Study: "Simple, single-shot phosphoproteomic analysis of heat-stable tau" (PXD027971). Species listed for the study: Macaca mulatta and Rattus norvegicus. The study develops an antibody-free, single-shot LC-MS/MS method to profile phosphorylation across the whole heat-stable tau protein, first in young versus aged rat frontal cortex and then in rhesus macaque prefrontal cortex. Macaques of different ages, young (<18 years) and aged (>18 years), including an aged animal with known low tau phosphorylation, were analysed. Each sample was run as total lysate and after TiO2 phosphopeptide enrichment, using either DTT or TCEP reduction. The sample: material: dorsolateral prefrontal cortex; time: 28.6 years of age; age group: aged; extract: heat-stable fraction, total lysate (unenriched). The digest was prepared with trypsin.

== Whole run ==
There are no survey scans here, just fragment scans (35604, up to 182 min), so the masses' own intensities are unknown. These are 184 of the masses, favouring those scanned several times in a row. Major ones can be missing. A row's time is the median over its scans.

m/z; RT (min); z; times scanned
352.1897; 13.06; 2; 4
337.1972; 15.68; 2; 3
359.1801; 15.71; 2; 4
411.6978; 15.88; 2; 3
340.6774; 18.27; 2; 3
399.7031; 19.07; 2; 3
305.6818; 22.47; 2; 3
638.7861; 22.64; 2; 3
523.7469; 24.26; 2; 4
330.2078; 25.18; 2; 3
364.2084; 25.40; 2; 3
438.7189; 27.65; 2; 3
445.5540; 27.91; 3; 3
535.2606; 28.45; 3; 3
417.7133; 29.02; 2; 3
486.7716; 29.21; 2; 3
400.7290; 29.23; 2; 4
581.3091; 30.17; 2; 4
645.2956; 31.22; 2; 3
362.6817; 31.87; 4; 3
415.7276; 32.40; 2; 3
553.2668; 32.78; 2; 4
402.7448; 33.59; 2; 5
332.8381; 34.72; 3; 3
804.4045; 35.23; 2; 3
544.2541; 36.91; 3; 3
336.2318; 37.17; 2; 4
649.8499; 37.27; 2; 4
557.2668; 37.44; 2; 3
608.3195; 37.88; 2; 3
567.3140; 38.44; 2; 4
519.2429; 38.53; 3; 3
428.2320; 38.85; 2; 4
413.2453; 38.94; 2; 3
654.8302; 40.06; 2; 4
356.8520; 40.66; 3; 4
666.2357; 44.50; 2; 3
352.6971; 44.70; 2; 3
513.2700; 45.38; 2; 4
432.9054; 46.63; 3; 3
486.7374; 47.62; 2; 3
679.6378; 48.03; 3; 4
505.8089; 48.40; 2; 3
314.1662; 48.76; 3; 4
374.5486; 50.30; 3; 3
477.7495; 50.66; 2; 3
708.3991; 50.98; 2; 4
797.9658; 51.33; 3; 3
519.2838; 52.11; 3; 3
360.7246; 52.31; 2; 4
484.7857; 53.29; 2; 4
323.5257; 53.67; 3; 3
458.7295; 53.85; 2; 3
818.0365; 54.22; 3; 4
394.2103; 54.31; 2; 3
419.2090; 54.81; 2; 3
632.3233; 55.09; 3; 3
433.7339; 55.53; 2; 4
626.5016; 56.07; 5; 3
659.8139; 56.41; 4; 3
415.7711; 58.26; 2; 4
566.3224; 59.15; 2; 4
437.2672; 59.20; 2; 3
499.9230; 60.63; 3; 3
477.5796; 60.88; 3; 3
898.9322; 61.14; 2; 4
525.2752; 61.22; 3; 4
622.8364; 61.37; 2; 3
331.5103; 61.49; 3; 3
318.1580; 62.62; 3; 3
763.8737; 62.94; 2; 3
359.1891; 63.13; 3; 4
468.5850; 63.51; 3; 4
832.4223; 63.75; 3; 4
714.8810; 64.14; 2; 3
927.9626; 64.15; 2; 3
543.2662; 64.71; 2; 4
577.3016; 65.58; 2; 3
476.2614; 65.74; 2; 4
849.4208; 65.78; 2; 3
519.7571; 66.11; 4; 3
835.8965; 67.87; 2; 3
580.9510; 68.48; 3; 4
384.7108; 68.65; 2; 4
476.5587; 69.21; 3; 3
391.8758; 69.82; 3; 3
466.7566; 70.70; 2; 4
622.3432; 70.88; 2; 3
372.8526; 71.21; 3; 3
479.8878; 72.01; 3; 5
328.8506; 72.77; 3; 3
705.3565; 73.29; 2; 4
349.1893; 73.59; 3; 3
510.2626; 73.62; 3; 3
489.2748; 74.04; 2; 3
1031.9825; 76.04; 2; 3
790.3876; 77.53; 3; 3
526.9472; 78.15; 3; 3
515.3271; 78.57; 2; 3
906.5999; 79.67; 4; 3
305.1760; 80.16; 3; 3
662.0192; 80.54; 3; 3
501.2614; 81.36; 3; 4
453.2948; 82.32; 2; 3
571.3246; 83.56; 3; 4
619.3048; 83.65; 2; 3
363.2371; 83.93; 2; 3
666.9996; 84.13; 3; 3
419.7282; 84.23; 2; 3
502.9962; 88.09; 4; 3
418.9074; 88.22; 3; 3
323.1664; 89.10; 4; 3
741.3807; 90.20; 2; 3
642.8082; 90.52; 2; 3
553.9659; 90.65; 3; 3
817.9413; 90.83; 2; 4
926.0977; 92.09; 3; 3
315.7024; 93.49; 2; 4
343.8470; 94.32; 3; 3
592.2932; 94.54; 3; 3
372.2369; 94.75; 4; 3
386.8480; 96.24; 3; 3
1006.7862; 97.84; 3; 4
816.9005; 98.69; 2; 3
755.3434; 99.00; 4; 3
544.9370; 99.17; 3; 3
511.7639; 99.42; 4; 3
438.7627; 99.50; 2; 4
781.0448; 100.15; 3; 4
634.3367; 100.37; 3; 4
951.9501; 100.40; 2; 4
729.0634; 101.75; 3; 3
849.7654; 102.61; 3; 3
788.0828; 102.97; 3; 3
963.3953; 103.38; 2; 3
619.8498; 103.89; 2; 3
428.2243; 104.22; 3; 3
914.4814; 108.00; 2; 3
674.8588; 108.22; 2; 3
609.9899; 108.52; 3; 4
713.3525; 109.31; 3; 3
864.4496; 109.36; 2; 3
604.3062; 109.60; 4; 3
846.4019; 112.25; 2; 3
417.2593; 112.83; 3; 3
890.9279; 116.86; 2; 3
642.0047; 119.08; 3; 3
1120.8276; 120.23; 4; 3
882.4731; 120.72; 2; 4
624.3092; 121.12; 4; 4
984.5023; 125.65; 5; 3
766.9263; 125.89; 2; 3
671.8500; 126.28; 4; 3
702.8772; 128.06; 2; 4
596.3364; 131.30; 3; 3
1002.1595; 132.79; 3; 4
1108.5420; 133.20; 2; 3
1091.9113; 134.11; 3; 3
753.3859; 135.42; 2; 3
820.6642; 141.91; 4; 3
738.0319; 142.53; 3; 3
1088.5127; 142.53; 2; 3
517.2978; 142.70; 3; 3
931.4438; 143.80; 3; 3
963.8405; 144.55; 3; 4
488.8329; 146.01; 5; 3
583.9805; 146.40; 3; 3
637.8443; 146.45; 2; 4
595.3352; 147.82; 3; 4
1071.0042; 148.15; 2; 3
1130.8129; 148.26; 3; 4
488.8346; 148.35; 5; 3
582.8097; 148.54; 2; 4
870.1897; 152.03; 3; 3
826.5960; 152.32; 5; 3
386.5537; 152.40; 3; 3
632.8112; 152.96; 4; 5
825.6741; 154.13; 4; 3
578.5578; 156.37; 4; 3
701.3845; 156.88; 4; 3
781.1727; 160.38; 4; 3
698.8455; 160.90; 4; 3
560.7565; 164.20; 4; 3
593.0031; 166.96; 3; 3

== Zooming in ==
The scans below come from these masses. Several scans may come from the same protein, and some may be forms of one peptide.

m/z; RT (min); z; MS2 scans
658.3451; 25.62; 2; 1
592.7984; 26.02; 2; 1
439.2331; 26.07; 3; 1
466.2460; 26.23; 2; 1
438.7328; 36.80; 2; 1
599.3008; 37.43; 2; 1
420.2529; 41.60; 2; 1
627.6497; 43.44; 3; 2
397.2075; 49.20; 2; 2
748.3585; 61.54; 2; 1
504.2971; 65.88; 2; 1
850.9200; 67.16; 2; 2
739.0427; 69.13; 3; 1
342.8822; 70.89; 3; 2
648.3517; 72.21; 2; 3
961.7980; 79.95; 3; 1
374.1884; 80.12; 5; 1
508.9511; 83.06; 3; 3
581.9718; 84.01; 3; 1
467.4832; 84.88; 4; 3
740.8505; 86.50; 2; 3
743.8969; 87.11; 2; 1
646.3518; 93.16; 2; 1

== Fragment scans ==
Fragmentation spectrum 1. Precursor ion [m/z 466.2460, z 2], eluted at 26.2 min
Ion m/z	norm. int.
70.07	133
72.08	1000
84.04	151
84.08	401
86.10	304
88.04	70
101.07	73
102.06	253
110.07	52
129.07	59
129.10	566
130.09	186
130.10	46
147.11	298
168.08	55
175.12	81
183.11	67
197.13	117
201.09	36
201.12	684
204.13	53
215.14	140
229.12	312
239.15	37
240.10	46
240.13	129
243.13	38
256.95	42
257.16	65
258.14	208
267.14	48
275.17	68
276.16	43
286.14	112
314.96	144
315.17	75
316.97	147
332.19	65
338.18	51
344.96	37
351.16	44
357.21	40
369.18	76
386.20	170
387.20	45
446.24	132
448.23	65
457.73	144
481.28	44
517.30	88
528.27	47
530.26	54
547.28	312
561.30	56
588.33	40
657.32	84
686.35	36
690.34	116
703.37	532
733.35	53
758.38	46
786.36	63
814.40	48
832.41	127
ID: VEGVTNQGK, confident, 99%
Source protein: Ribosome-binding protein 1 (RRBP1, F6T1R6)
Peak assignments: y1 (147.11); y2 (204.13); y3 (332.19); y4 (446.24); y5 (547.28); y7 (703.37); y8 (832.41); b2 (229.12); b3 (286.14); y1-H2O (129.10); y1-NH3 (130.09); y3-NH3 (315.17); y5-NH3 (530.26); y7-NH3 (686.35); y8-H2O (814.40); a2 (201.12); a3 (258.14); precursor-NH3^2 (457.73); imm. V (72.08); imm. E-H2O (84.04); imm. K-NH3 (84.08); imm. Q (101.07); imm. E (102.06)

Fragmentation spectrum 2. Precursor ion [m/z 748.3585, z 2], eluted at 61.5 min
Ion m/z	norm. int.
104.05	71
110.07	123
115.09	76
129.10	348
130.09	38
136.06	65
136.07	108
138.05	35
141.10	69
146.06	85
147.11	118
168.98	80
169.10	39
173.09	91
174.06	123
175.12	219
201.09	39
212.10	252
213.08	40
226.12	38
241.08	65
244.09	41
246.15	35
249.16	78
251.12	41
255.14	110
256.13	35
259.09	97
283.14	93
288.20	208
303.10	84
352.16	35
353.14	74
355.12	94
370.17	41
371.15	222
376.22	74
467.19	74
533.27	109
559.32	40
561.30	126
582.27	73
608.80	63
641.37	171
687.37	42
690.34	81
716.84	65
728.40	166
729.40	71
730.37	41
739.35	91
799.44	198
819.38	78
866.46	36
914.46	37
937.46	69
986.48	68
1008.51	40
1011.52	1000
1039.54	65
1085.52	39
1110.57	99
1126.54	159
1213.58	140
ID: GGPASDPDASPAAGLGR, confident, 99%
Source protein: Proline-rich protein 18 (PRR18, H9FTA3)
Peak assignments: y1 (175.12); y7 (641.37); y8 (728.40); y9 (799.44); y10 (914.46); y11 (1011.52); y12 (1126.54); y13 (1213.58); b3 (212.10); b4 (283.14); b5 (370.17); b5-H2O (352.16); b6-H2O (467.19); a4 (255.14); precursor-H2O^2 (739.35); int(GPA) (226.12); int(PAS) (256.13); int(PASD) (371.15)

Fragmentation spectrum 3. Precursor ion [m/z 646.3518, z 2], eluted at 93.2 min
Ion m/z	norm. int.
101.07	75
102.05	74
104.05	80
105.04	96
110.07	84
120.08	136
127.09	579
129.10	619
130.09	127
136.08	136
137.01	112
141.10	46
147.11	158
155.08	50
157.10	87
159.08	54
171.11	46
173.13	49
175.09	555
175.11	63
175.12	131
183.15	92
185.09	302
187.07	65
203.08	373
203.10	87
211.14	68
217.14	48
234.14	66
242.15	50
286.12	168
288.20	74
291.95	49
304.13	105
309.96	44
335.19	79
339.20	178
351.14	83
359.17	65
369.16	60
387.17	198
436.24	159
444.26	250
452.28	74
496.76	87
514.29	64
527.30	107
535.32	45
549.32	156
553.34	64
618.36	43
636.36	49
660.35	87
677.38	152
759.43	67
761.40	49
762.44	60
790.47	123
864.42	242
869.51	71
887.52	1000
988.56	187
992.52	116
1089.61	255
ID: AMTTPLQLTTSK, confident, 99%
Source protein: Protein piccolo (PCLO, F7HKA9)
Peak assignments: y1 (147.11); y2 (234.14); y3 (335.19); y4 (436.24); y5 (549.32); y6 (677.38); y7 (790.47); y8 (887.52); y8^2 (444.26); y9 (988.56); y10 (1089.61); b2 (203.08); b3 (304.13); y1-H2O (129.10); y1-NH3 (130.09); y6-NH3 (660.35); y8-H2O (869.51); b3-H2O (286.12); b4-H2O (387.17); a2 (175.09); int(TT-CO) (175.11); int(PL-CO) (183.15); int(TT-H2O) (185.09); int(TT) (203.10); int(PL) (211.14); int(LQ) (242.15); int(PLQ) (339.20); int(PLQL) (452.28); int(PLQLT) (553.34); imm. Q (101.07); imm. M (104.05)

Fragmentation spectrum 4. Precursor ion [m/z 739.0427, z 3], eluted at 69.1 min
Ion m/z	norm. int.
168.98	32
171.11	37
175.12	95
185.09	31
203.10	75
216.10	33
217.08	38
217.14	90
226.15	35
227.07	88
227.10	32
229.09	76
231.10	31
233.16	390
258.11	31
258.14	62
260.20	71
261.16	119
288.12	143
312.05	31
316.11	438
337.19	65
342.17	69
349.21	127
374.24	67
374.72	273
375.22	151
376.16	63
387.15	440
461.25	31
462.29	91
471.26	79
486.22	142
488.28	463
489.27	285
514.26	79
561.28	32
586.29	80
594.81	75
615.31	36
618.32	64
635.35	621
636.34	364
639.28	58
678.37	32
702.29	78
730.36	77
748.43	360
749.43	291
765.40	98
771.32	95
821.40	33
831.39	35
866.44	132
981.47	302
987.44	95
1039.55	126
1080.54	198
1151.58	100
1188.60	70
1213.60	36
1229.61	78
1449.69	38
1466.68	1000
ID: no confident match

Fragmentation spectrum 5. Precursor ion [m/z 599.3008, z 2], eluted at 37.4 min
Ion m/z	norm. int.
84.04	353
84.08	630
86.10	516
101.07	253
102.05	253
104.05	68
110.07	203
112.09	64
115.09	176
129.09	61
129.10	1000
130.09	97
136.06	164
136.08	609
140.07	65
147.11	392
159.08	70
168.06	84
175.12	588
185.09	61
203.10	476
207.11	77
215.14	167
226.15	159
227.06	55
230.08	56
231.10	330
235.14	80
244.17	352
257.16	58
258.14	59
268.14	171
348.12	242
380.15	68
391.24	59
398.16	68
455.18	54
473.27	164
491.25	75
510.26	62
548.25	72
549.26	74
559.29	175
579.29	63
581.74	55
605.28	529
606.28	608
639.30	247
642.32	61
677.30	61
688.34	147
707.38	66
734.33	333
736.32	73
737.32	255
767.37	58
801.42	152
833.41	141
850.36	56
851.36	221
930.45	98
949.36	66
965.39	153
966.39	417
ID: [Gln->pyro-Glu]-QRELEQQQR, possible, 50% / [Gln->pyro-Glu]-QREIEQQQR, possible, 50%
Mass alone cannot separate the I and L versions.
Source protein: Protein piccolo (PCLO, F7HKA9)
Peak assignments, assuming the first: y1 (175.12); y4 (559.29); y5 (688.34); y6 (801.42); y7 (930.45); b2 (268.14); b4 (510.26); b5 (639.30); b6 (767.37); b3-NH3 (380.15); a1 (84.04); imm. L/I (86.10); imm. Q (101.07); imm. E (102.05); imm. R-NH3 (112.09)

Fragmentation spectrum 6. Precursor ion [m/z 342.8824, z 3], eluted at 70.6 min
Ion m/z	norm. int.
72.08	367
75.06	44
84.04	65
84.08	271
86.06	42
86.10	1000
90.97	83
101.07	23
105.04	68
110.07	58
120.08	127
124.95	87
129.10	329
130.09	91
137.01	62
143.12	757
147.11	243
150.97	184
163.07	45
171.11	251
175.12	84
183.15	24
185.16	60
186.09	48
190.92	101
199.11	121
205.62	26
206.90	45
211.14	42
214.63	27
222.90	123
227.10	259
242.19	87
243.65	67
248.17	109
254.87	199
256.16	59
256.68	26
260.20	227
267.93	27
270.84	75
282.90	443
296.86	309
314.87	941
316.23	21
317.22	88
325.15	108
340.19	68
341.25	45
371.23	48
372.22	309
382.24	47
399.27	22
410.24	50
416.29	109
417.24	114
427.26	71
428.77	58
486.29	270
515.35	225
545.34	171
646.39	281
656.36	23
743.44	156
ID: AVLPTKLER, confident, 99%
Source protein: Protein piccolo (PCLO, F7HKA9)
Peak assignments: y1 (175.12); y3 (417.24); y4 (545.34); y5 (646.39); y6 (743.44); y6^2 (372.22); y7^2 (428.77); b2 (171.11); a2 (143.12); int(KLE) (371.23); imm. V (72.08); imm. E-H2O (84.04); imm. K-NH3 (84.08); imm. L/I (86.10)

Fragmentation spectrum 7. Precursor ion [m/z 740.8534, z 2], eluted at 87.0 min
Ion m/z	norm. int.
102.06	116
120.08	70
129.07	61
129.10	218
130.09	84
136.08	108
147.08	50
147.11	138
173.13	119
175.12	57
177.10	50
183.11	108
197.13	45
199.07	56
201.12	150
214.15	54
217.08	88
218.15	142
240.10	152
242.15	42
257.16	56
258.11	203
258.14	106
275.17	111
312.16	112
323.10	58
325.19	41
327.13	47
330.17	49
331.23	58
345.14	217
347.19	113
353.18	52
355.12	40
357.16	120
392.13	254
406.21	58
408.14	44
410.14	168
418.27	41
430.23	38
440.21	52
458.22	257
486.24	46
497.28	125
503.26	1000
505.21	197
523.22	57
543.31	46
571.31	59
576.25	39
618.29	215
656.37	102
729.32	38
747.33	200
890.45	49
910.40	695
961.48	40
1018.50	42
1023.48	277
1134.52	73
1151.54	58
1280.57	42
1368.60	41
ID: LSEQIYEDPMQK, confident, 99%
Source protein: Protein piccolo (PCLO, F7HKA9)
Peak assignments: y1 (147.11); y2 (275.17); y3 (406.21); y4 (503.26); y5 (618.29); y6 (747.33); y7 (910.40); y8 (1023.48); y9 (1151.54); b2 (201.12); b3 (330.17); b4 (458.22); b5 (571.31); y1-H2O (129.10); y1-NH3 (130.09); y2-H2O (257.16); y2-NH3 (258.14); y4-NH3 (486.24); y6-H2O (729.32); y9-NH3 (1134.52); b2-H2O (183.11); b3-H2O (312.16); b4-H2O (440.21); a2 (173.13); a4 (430.23); a5 (543.31); int(SE-H2O) (199.07); int(QI-CO) (214.15); int(SE) (217.08); int(EQ-H2O) (240.10); int(QI) (242.15); int(EQ) (258.11); int(SEQ-H2O) (327.13); int(SEQ) (345.14); int(PMQ) (357.16); int(YED) (408.14); imm. E (102.06); imm. Y (136.08)

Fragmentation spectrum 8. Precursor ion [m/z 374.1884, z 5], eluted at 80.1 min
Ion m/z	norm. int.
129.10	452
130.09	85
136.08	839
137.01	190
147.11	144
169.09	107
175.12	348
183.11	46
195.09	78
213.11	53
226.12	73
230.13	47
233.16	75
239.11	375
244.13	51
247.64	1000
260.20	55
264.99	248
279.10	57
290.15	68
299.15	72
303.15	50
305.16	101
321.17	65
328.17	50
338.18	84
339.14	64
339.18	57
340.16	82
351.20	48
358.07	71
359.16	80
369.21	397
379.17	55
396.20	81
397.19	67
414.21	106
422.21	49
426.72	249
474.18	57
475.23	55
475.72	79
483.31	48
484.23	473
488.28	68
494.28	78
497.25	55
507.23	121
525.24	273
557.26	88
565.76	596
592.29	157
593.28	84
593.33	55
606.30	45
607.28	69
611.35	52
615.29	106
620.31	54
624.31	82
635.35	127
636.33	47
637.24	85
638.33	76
ID: ITHTGQVYDDKDYRR, confident, 99%
Source protein: NADH dehydrogenase [ubiquinone] iron-sulfur protein 6, mitochondrial (EGK_16330, A0A8J8XJQ3)
Peak assignments: y1 (175.12); y3 (494.28); y3^2 (247.64); y4^2 (305.16); y6^2 (426.72); y7^2 (484.23); y9^2 (615.29); b6 (638.33); b7^2 (369.21); b10^2 (565.76); y4-NH3 (592.29); y7-H2O^2 (475.23); y7-NH3^2 (475.72); y8-NH3^2 (557.26); y9-H2O^2 (606.30); b6-H2O (620.31); int(TH) (239.11); int(DK) (244.13); int(YD) (279.10); int(THT) (340.16); int(DDK) (359.16); int(DDKD) (474.18); imm. Y (136.08)

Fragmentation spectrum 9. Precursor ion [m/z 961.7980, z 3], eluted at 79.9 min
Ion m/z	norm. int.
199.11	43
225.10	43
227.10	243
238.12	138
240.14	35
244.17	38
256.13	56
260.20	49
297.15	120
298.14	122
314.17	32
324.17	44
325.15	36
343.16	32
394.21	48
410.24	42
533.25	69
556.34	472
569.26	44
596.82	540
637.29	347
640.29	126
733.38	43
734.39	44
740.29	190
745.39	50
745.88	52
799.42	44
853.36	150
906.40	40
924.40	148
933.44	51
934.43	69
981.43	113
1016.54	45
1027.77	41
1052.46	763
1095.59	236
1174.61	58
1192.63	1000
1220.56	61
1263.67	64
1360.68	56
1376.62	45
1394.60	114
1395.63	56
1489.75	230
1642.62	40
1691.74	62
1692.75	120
ID: SHVEDGDIAGAPASSPEAPPAQQDPAQLK, confident, 99%
Source protein: Ribosome-binding protein 1 (RRBP1, F6T1R6)
Peak assignments: y2 (260.20); y5 (556.34); y7 (799.42); y10 (1095.59); y11 (1192.63); y11^2 (596.82); y12 (1263.67); y14 (1489.75); y14^2 (745.39); b2 (225.10); b3 (324.17); b7 (740.29); b8 (853.36); b9 (924.40); b10 (981.43); b11 (1052.46); b13 (1220.56); b15 (1394.60); b18 (1691.74); y11-H2O (1174.61); b9-H2O (906.40); b15-H2O (1376.62); b20-H2O^2 (934.43); int(PE-CO) (199.11); int(PE) (227.10); int(PAS-H2O) (238.12); int(APA) (240.14); int(PAS) (256.13); int(PAQ) (297.15); int(PEA) (298.14); int(PASS) (343.16); int(PAQL) (410.24); int(PASSPE) (569.26); int(PPAQQD) (637.29); b18+i (1692.75)

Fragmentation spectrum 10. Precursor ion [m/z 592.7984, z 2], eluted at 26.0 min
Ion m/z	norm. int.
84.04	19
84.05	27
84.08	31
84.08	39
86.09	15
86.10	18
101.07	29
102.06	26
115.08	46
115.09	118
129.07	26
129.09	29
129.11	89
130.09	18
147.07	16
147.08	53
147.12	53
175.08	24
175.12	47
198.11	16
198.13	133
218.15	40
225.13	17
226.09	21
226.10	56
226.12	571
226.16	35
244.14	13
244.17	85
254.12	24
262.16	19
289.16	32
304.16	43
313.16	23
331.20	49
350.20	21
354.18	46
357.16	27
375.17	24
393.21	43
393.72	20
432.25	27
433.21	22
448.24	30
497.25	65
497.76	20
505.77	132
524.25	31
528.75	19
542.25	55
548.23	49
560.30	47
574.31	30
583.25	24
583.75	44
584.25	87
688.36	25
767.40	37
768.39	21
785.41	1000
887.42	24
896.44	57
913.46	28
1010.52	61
ID: SSPQPQQTSPK, confident, 99%
Source protein: Protein piccolo (PCLO, F7HKA9)
Peak assignments: y2 (244.17); y3 (331.20); y4 (432.25); y5 (560.30); y6 (688.36); y7 (785.41); y7^2 (393.21); y8 (913.46); y9 (1010.52); y9^2 (505.77); y7-H2O (767.40); y7-NH3 (768.39); y8-NH3 (896.44); y8-H2O^2 (448.24); y9-NH3^2 (497.25); b3-H2O (254.12); int(QPQ) (354.18); int(PQQTS) (542.25)

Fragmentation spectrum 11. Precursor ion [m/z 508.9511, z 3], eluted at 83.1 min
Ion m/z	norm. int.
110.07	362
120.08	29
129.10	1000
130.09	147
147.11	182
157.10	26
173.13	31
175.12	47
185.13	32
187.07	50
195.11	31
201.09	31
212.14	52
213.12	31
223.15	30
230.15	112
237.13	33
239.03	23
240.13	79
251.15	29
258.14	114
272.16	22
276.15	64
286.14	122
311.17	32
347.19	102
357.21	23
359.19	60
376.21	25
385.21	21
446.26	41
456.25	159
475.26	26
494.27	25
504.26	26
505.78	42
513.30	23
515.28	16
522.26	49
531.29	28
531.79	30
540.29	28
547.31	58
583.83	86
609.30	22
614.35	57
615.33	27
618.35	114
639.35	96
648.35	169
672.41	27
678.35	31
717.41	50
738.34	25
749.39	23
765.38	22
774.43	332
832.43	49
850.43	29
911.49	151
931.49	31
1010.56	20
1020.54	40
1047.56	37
ID: TKEGVVHGVATVAEK, confident, 99%
Source protein: Alpha-synuclein (SNCA, P61143)
Peak assignments: y1 (147.11); y2 (276.15); y3 (347.19); y4 (446.26); y5 (547.31); y6 (618.35); y7 (717.41); y8 (774.43); y9 (911.49); y9^2 (456.25); y10 (1010.56); y10^2 (505.78); y12^2 (583.83); y13^2 (648.35); y14^3 (475.26); b2 (230.15); b3 (359.19); b5 (515.28); b5^2 (258.14); b6 (614.35); b7^2 (376.21); b11^2 (540.29); y1-H2O (129.10); y1-NH3 (130.09); y13-H2O^2 (639.35); b2-H2O (212.14); b2-NH3 (213.12); b11-H2O^2 (531.29); b11-NH3^2 (531.79); int(GV) (157.10); int(EG) (187.07); int(AE) (201.09); int(VH) (237.13); int(VAT) (272.16); int(EGV) (286.14); int(EGVV) (385.21); imm. H (110.07)

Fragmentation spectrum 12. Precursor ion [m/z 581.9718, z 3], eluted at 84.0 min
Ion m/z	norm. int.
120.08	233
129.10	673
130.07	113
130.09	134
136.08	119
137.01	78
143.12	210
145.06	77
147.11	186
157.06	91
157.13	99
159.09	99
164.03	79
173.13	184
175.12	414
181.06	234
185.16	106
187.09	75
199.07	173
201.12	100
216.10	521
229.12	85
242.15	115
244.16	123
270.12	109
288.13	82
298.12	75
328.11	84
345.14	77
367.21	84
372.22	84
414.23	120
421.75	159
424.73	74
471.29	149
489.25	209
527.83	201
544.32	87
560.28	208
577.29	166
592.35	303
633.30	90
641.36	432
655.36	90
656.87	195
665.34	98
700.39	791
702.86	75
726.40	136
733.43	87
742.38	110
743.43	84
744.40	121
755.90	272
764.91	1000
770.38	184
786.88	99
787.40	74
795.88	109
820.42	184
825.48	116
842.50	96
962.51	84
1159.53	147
ID: SQESEELVVAGGGGLRR, confident, 99%
Source protein: Protein piccolo (PCLO, F7HKA9)
Peak assignments: y1 (175.12); y8 (743.43); y8^2 (372.22); y9 (842.50); y9^2 (421.75); y10^2 (471.29); y11^2 (527.83); y12^2 (592.35); y13^2 (656.87); y14^2 (700.39); y15^2 (764.91); b2 (216.10); b3 (345.14); y7-NH3 (655.36); y8-NH3 (726.40); y9-NH3 (825.48); y15-H2O^2 (755.90); y16-NH3^2 (820.42); b2-NH3 (199.07); b3-NH3 (328.11)

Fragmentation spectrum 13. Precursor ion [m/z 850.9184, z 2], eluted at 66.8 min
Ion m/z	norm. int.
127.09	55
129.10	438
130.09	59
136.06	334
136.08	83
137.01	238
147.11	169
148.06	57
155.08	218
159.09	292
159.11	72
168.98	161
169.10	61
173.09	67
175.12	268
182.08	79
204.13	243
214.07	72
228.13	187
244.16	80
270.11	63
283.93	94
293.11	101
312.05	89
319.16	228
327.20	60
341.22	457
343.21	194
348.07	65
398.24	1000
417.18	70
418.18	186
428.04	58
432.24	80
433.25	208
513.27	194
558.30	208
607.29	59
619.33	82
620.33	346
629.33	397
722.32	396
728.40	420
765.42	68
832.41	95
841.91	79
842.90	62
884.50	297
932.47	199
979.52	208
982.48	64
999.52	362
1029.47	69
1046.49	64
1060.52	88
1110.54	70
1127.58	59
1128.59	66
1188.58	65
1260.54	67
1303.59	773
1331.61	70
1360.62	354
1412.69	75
ID: [Gln->pyro-Glu]-QQGPGRDPLQQDGPPK, confident, 99%
Source protein: Protein piccolo (PCLO, F7HKA9)
Peak assignments: y1 (147.11); y2 (244.16); y3 (341.22); y4 (398.24); y5 (513.27); y9 (979.52); b6 (607.29); b7 (722.32); b9 (932.47); b10 (1060.52); b11 (1188.58); b12 (1303.59); b13 (1360.62); y1-H2O (129.10); y1-NH3 (130.09); precursor-H2O^2 (841.91); int(DGP) (270.11)

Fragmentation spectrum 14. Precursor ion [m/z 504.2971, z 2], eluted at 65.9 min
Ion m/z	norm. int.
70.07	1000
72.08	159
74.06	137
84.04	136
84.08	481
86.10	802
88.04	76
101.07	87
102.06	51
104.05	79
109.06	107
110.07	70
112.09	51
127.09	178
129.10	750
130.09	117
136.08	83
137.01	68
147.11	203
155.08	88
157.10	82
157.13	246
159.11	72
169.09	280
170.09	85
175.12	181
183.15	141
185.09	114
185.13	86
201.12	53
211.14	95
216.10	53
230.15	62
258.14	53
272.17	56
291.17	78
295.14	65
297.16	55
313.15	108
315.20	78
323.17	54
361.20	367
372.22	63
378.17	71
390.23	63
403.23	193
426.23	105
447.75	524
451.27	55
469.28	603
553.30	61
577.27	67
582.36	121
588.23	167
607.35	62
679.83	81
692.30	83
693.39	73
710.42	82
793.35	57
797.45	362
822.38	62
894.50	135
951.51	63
ID: LPSQLPGPAK, confident, 99%
Source protein: Protein piccolo (PCLO, F7HKA9)
Peak assignments: y1 (147.11); y3 (315.20); y4 (372.22); y5 (469.28); y6 (582.36); y7 (710.42); y8 (797.45); y9 (894.50); y9^2 (447.75); b2 (211.14); b4 (426.23); b7 (693.39); y1-H2O (129.10); y1-NH3 (130.09); y2-NH3 (201.12); a2 (183.15); int(PG-CO) (127.09); int(PG) (155.08); int(PS-CO) (157.10); int(PS) (185.09); int(SQ) (216.10); int(PSQ-H2O) (295.14); int(PSQ) (313.15); int(PGPA) (323.17); imm. P (70.07); imm. Q-NH3 (84.04); imm. K-NH3 (84.08); imm. L/I (86.10); imm. Q (101.07)

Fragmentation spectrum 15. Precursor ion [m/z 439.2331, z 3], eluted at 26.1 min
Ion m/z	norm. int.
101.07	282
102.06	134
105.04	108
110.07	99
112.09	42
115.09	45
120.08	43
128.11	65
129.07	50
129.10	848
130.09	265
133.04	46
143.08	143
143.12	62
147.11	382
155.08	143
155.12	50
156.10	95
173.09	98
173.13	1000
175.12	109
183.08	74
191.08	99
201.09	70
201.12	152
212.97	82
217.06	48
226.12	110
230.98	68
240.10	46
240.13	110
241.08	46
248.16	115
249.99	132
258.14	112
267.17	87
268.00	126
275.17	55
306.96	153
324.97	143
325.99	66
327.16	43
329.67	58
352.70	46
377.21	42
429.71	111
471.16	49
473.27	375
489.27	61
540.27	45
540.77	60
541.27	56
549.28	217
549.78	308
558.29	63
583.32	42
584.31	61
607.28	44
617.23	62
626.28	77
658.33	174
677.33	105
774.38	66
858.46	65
ID: TVQEEKQPQTK, confident, 99%
Source protein: Protein piccolo (PCLO, F7HKA9)
Peak assignments: y1 (147.11); y2 (248.16); y4 (473.27); y7 (858.46); y9^2 (558.29); b2 (201.12); y1-H2O (129.10); y1-NH3 (130.09); y5-H2O (583.32); y5-NH3 (584.31); y9-H2O^2 (549.28); y9-NH3^2 (549.78); a2 (173.13); int(PQT) (327.16); imm. Q (101.07); imm. E (102.06)

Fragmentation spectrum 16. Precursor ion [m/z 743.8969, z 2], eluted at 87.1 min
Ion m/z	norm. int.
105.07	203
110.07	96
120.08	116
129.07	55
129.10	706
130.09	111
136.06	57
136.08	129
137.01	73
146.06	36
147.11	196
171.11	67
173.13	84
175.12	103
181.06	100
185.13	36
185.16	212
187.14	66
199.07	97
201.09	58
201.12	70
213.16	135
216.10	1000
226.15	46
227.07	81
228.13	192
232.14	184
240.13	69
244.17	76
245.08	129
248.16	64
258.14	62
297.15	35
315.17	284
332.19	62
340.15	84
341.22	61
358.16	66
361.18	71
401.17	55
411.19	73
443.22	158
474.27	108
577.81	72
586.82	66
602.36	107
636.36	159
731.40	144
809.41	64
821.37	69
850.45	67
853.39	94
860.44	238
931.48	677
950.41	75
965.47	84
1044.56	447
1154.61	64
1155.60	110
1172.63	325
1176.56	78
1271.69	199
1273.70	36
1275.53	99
ID: SQVQIAEEKLEGR, confident, 99%
Source protein: Protein piccolo (PCLO, F7HKA9)
Peak assignments: y1 (175.12); y2 (232.14); y3 (361.18); y4 (474.27); y5 (602.36); y6 (731.40); y7 (860.44); y8 (931.48); y9 (1044.56); y10 (1172.63); y10^2 (586.82); y11 (1271.69); y11^2 (636.36); b2 (216.10); b3 (315.17); b4 (443.22); y10-H2O (1154.61); y10-NH3 (1155.60); y10-H2O^2 (577.81); b2-NH3 (199.07); b3-H2O (297.15); int(IA) (185.13); int(AE) (201.09); int(QV) (228.13); int(EK-H2O) (240.13); int(EK) (258.14); int(VQI) (341.22)

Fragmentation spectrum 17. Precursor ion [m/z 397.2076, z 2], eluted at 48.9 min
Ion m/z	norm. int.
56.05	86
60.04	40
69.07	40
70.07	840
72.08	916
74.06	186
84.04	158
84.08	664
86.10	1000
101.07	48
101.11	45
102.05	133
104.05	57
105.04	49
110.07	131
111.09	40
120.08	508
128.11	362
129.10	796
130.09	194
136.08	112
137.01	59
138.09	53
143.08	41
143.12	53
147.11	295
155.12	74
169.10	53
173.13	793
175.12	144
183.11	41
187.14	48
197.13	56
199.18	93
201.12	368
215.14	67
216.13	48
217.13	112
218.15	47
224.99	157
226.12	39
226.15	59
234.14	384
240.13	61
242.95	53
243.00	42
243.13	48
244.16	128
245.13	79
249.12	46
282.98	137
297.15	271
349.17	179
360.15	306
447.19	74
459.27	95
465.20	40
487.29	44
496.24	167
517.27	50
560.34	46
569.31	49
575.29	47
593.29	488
ID: VTPFDSK, probable, 95%
Source protein: Protein piccolo (PCLO, F7HKA9)
Peak assignments: y1 (147.11); y2 (234.14); y3 (349.17); y4 (496.24); y5 (593.29); y5^2 (297.15); b2 (201.12); y1-H2O (129.10); y1-NH3 (130.09); y2-H2O (216.13); b2-H2O (183.11); a2 (173.13); int(PF-CO) (217.13); int(PF) (245.13); int(PFD) (360.15); int(PFDS) (447.19); imm. S (60.04); imm. P (70.07); imm. V (72.08); imm. T (74.06); imm. K-NH3 (84.08); imm. K (101.11); imm. F (120.08)

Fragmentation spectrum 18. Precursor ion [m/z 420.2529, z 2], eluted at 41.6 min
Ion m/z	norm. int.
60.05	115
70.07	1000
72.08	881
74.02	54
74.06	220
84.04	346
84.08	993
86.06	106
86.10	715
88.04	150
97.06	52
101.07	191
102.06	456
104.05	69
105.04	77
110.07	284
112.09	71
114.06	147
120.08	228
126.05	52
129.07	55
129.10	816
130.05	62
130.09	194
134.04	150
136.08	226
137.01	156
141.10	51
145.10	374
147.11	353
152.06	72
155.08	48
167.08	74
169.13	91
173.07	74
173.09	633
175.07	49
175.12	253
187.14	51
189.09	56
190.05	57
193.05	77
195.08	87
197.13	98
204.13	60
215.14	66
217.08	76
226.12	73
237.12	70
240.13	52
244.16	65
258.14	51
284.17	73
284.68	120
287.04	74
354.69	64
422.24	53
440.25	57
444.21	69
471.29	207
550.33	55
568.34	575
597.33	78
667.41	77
ID: TAVPPQVK, confident, 99%
Source protein: Protein piccolo (PCLO, F7HKA9)
Peak assignments: y1 (147.11); y4 (471.29); y5 (568.34); y5^2 (284.68); y6 (667.41); b2 (173.09); y1-H2O (129.10); y1-NH3 (130.09); b2-H2O (155.08); a1 (74.06); a2 (145.10); a3 (244.16); int(VPPQ) (422.24); imm. P (70.07); imm. V (72.08); imm. Q-NH3 (84.04); imm. K-NH3 (84.08); imm. Q (101.07)

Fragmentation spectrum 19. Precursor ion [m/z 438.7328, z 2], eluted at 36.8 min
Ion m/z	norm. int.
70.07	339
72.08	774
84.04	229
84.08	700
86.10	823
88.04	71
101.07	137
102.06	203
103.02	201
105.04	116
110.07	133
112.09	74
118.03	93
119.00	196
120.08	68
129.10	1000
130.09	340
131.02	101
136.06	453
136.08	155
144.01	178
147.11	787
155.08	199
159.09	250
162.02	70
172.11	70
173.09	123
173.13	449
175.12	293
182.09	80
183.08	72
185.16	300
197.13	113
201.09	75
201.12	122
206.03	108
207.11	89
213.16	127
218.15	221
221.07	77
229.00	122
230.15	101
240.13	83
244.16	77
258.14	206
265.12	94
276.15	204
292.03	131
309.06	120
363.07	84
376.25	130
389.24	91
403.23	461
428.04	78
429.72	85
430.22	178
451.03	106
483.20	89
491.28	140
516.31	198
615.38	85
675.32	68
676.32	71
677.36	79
ID: QAWDTKK, probable, 95%
Source protein: CREB regulated transcription coactivator 1 (CRTC1, F7H6Y1)
Peak assignments: y1 (147.11); y3 (376.25); y4 (491.28); y5 (677.36); y1-H2O (129.10); y1-NH3 (130.09); b2-H2O (182.09); b2-NH3 (183.08); b4-H2O (483.20); a1 (101.07); a2 (172.11); precursor-H2O^2 (429.72); precursor-NH3^2 (430.22); imm. Q-NH3 (84.04); imm. K-NH3 (84.08); imm. D (88.04); imm. W (159.09)

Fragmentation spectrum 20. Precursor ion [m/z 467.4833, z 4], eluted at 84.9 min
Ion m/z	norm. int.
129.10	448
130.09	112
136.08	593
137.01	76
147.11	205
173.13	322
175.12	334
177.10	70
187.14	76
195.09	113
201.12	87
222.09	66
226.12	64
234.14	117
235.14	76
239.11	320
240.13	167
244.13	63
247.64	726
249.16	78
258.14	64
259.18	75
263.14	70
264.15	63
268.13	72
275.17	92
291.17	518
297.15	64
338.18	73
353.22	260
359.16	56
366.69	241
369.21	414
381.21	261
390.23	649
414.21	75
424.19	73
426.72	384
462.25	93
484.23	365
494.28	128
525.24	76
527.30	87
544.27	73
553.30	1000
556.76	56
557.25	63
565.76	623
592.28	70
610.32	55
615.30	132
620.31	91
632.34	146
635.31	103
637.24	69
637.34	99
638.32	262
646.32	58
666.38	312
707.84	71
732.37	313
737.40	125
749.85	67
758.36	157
Same neutral mass as scan 8, at another charge, but 5 min later. Recurring here: scan 8's b6, b10^2, y1, y3, y3^2, y6^2, y7^2 and y9^2.
ID: ITHTGQVYDDKDYRR, confident, 99%
Source protein: NADH dehydrogenase [ubiquinone] iron-sulfur protein 6, mitochondrial (EGK_16330, A0A8J8XJQ3)
Peak assignments: y1 (175.12); y3 (494.28); y3^2 (247.64); y6^2 (426.72); y7^2 (484.23); y9^2 (615.30); y11^2 (707.84); y12^2 (758.36); b6 (638.32); b7 (737.40); b10^2 (565.76); y4-NH3 (592.28); y12-NH3^2 (749.85); b6-H2O (620.31); b10-H2O^2 (556.76); a2 (187.14); int(DDK) (359.16); int(HTGQ) (424.19); imm. Y (136.08)

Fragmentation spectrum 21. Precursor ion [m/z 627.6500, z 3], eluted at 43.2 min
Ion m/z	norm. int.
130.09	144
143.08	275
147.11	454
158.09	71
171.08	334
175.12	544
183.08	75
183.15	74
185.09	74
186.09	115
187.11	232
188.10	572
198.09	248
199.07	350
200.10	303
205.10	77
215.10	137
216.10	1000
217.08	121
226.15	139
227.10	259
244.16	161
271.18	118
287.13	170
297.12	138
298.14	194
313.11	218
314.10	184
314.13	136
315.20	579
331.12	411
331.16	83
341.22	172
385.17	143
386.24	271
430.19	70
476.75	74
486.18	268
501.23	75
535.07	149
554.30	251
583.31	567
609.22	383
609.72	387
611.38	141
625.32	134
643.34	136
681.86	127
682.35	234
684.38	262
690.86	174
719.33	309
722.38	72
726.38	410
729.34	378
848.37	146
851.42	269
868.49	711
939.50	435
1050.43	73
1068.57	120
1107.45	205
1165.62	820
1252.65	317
ID: NTDVAQSPEAPKQEAPAK, confident, 99%
Source protein: Ribosome-binding protein 1 (RRBP1, F6T1R6)
Peak assignments: y1 (147.11); y3 (315.20); y4 (386.24); y6 (643.34); y8 (868.49); y10 (1068.57); y11 (1165.62); y11^2 (583.31); y12 (1252.65); y13^2 (690.86); y14^2 (726.38); b2 (216.10); b3 (331.12); b4 (430.19); b5 (501.23); y1-NH3 (130.09); y6-H2O (625.32); y13-H2O^2 (681.86); y13-NH3^2 (682.35); b2-H2O (198.09); b2-NH3 (199.07); b3-H2O (313.11); b3-NH3 (314.10); a2 (188.10); int(SP) (185.09); int(DV-CO) (187.11); int(AQ) (200.10); int(DV) (215.10); int(TD) (217.08); int(PK) (226.15); int(PE) (227.10); int(AQS) (287.13); int(PEA) (298.14); int(SPE) (314.13); int(SPEA) (385.17)

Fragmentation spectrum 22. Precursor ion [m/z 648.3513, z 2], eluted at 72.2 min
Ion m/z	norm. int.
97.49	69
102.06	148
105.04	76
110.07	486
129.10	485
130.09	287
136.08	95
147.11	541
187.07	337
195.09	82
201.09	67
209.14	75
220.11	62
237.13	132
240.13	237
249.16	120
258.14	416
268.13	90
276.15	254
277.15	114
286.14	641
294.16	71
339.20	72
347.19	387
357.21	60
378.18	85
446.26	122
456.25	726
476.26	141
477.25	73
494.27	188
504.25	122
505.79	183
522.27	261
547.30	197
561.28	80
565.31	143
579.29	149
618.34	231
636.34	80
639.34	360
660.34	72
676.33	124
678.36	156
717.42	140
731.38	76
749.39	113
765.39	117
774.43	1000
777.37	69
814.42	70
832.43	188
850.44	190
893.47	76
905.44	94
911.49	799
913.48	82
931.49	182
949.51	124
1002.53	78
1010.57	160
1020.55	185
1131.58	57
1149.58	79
Against scan 11, the neutral mass is about 229.14 Da lighter. Shared peaks include that scan's y5, y6, y7, y8, y9, y9^2, y10 and y10^2. Shifted by that mass: that scan's b5 to 286.14 (b3 here).
ID: EGVVHGVATVAEK, confident, 99%
Source protein: Alpha-synuclein (SNCA, P61143)
Peak assignments: y1 (147.11); y2 (276.15); y3 (347.19); y4 (446.26); y5 (547.30); y6 (618.34); y7 (717.42); y8 (774.43); y9 (911.49); y9^2 (456.25); y10 (1010.57); y10^2 (505.79); b2 (187.07); b3 (286.14); b5 (522.27); b6 (579.29); b7 (678.36); b8 (749.39); b9 (850.44); b10 (949.51); b11 (1020.55); b12 (1149.58); y1-H2O (129.10); y1-NH3 (130.09); y9-H2O (893.47); b3-H2O (268.13); b5-H2O (504.25); b6-H2O (561.28); b7-H2O (660.34); b8-H2O (731.38); b9-H2O (832.43); b10-H2O (931.49); b11-H2O (1002.53); b12-H2O (1131.58); a1 (102.06); a3 (258.14); a5 (494.27); precursor-H2O^2 (639.34); int(HG) (195.09); int(AE) (201.09); int(VH-CO) (209.14); int(VH) (237.13); int(VHG) (294.16); imm. H (110.07)

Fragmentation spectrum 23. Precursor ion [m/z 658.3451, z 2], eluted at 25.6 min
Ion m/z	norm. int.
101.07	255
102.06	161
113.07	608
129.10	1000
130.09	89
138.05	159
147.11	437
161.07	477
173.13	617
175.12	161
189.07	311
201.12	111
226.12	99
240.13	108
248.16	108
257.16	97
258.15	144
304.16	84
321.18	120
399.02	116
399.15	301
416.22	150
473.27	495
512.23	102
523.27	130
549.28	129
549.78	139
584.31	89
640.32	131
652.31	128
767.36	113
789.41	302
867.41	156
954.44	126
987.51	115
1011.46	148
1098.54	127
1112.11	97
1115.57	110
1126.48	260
The same neutral mass as scan 15, in a different charge state and at about the same time. Shared peaks include that scan's b2, y1, y2 and y4.
ID: TVQEEKQPQTK, confident, 99%
Source protein: Protein piccolo (PCLO, F7HKA9)
Peak assignments: y1 (147.11); y2 (248.16); y4 (473.27); y8 (987.51); y9 (1115.57); b2 (201.12); y1-H2O (129.10); y1-NH3 (130.09); y5-NH3 (584.31); y9-NH3 (1098.54); y9-H2O^2 (549.28); a2 (173.13); imm. Q (101.07); imm. E (102.06); y9-H2O^2+i (549.78)

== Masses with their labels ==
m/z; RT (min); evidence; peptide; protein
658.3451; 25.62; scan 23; TVQEEKQPQTK; PCLO
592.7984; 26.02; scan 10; SSPQPQQTSPK; PCLO
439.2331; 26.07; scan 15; TVQEEKQPQTK; PCLO
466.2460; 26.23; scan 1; VEGVTNQGK; RRBP1
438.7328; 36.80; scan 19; QAWDTKK; CRTC1
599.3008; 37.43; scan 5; [Gln->pyro-Glu]-QRELEQQQR (I or L uncertain); PCLO
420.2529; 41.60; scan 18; TAVPPQVK; PCLO
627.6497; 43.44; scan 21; NTDVAQSPEAPKQEAPAK; RRBP1
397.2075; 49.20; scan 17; VTPFDSK; PCLO
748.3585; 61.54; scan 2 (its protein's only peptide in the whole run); GGPASDPDASPAAGLGR; PRR18 (rests on one peptide)
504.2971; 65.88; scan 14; LPSQLPGPAK; PCLO
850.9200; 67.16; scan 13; [Gln->pyro-Glu]-QQGPGRDPLQQDGPPK; PCLO
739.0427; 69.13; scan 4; unassigned; -
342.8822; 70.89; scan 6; AVLPTKLER; PCLO
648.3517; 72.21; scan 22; EGVVHGVATVAEK; SNCA
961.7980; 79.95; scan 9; SHVEDGDIAGAPASSPEAPPAQQDPAQLK; RRBP1
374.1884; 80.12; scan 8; ITHTGQVYDDKDYRR; NADH dehydrogenase [ubiquinone] iron-sulfur protein 6, mitochondrial (A0A8J8XJQ3)
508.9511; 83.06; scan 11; TKEGVVHGVATVAEK; SNCA
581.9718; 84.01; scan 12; SQESEELVVAGGGGLRR; PCLO
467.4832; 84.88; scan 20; ITHTGQVYDDKDYRR; NADH dehydrogenase [ubiquinone] iron-sulfur protein 6, mitochondrial (A0A8J8XJQ3)
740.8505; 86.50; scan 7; LSEQIYEDPMQK; PCLO
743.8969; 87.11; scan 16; SQVQIAEEKLEGR; PCLO
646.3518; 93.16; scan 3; AMTTPLQLTTSK; PCLO

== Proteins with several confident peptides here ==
- Scans 1, 9 and 21: 3 peptides of Ribosome-binding protein 1 (RRBP1, F6T1R6). These scans cover residues 590-598, 639-656 and 1290-1318 of its 1437 residues.
- Scans 3, 5, 6, 7, 10, 12, 13, 14, 15, 16, 17, 18 and 23: 12 peptides of Protein piccolo (PCLO, F7HKA9). These scans cover residues 222-237, 469-478, 655-665, 791-797, 1021-1029, 1126-1133, 1245-1257, 1262-1272, 1628-1644, 1770-1778, 1973-1984 and 2796-2807 of its 5181 residues.
- Scans 11 and 22: 2 peptides of Alpha-synuclein (SNCA, P61143). These scans cover residues 44-58 of its 140 residues.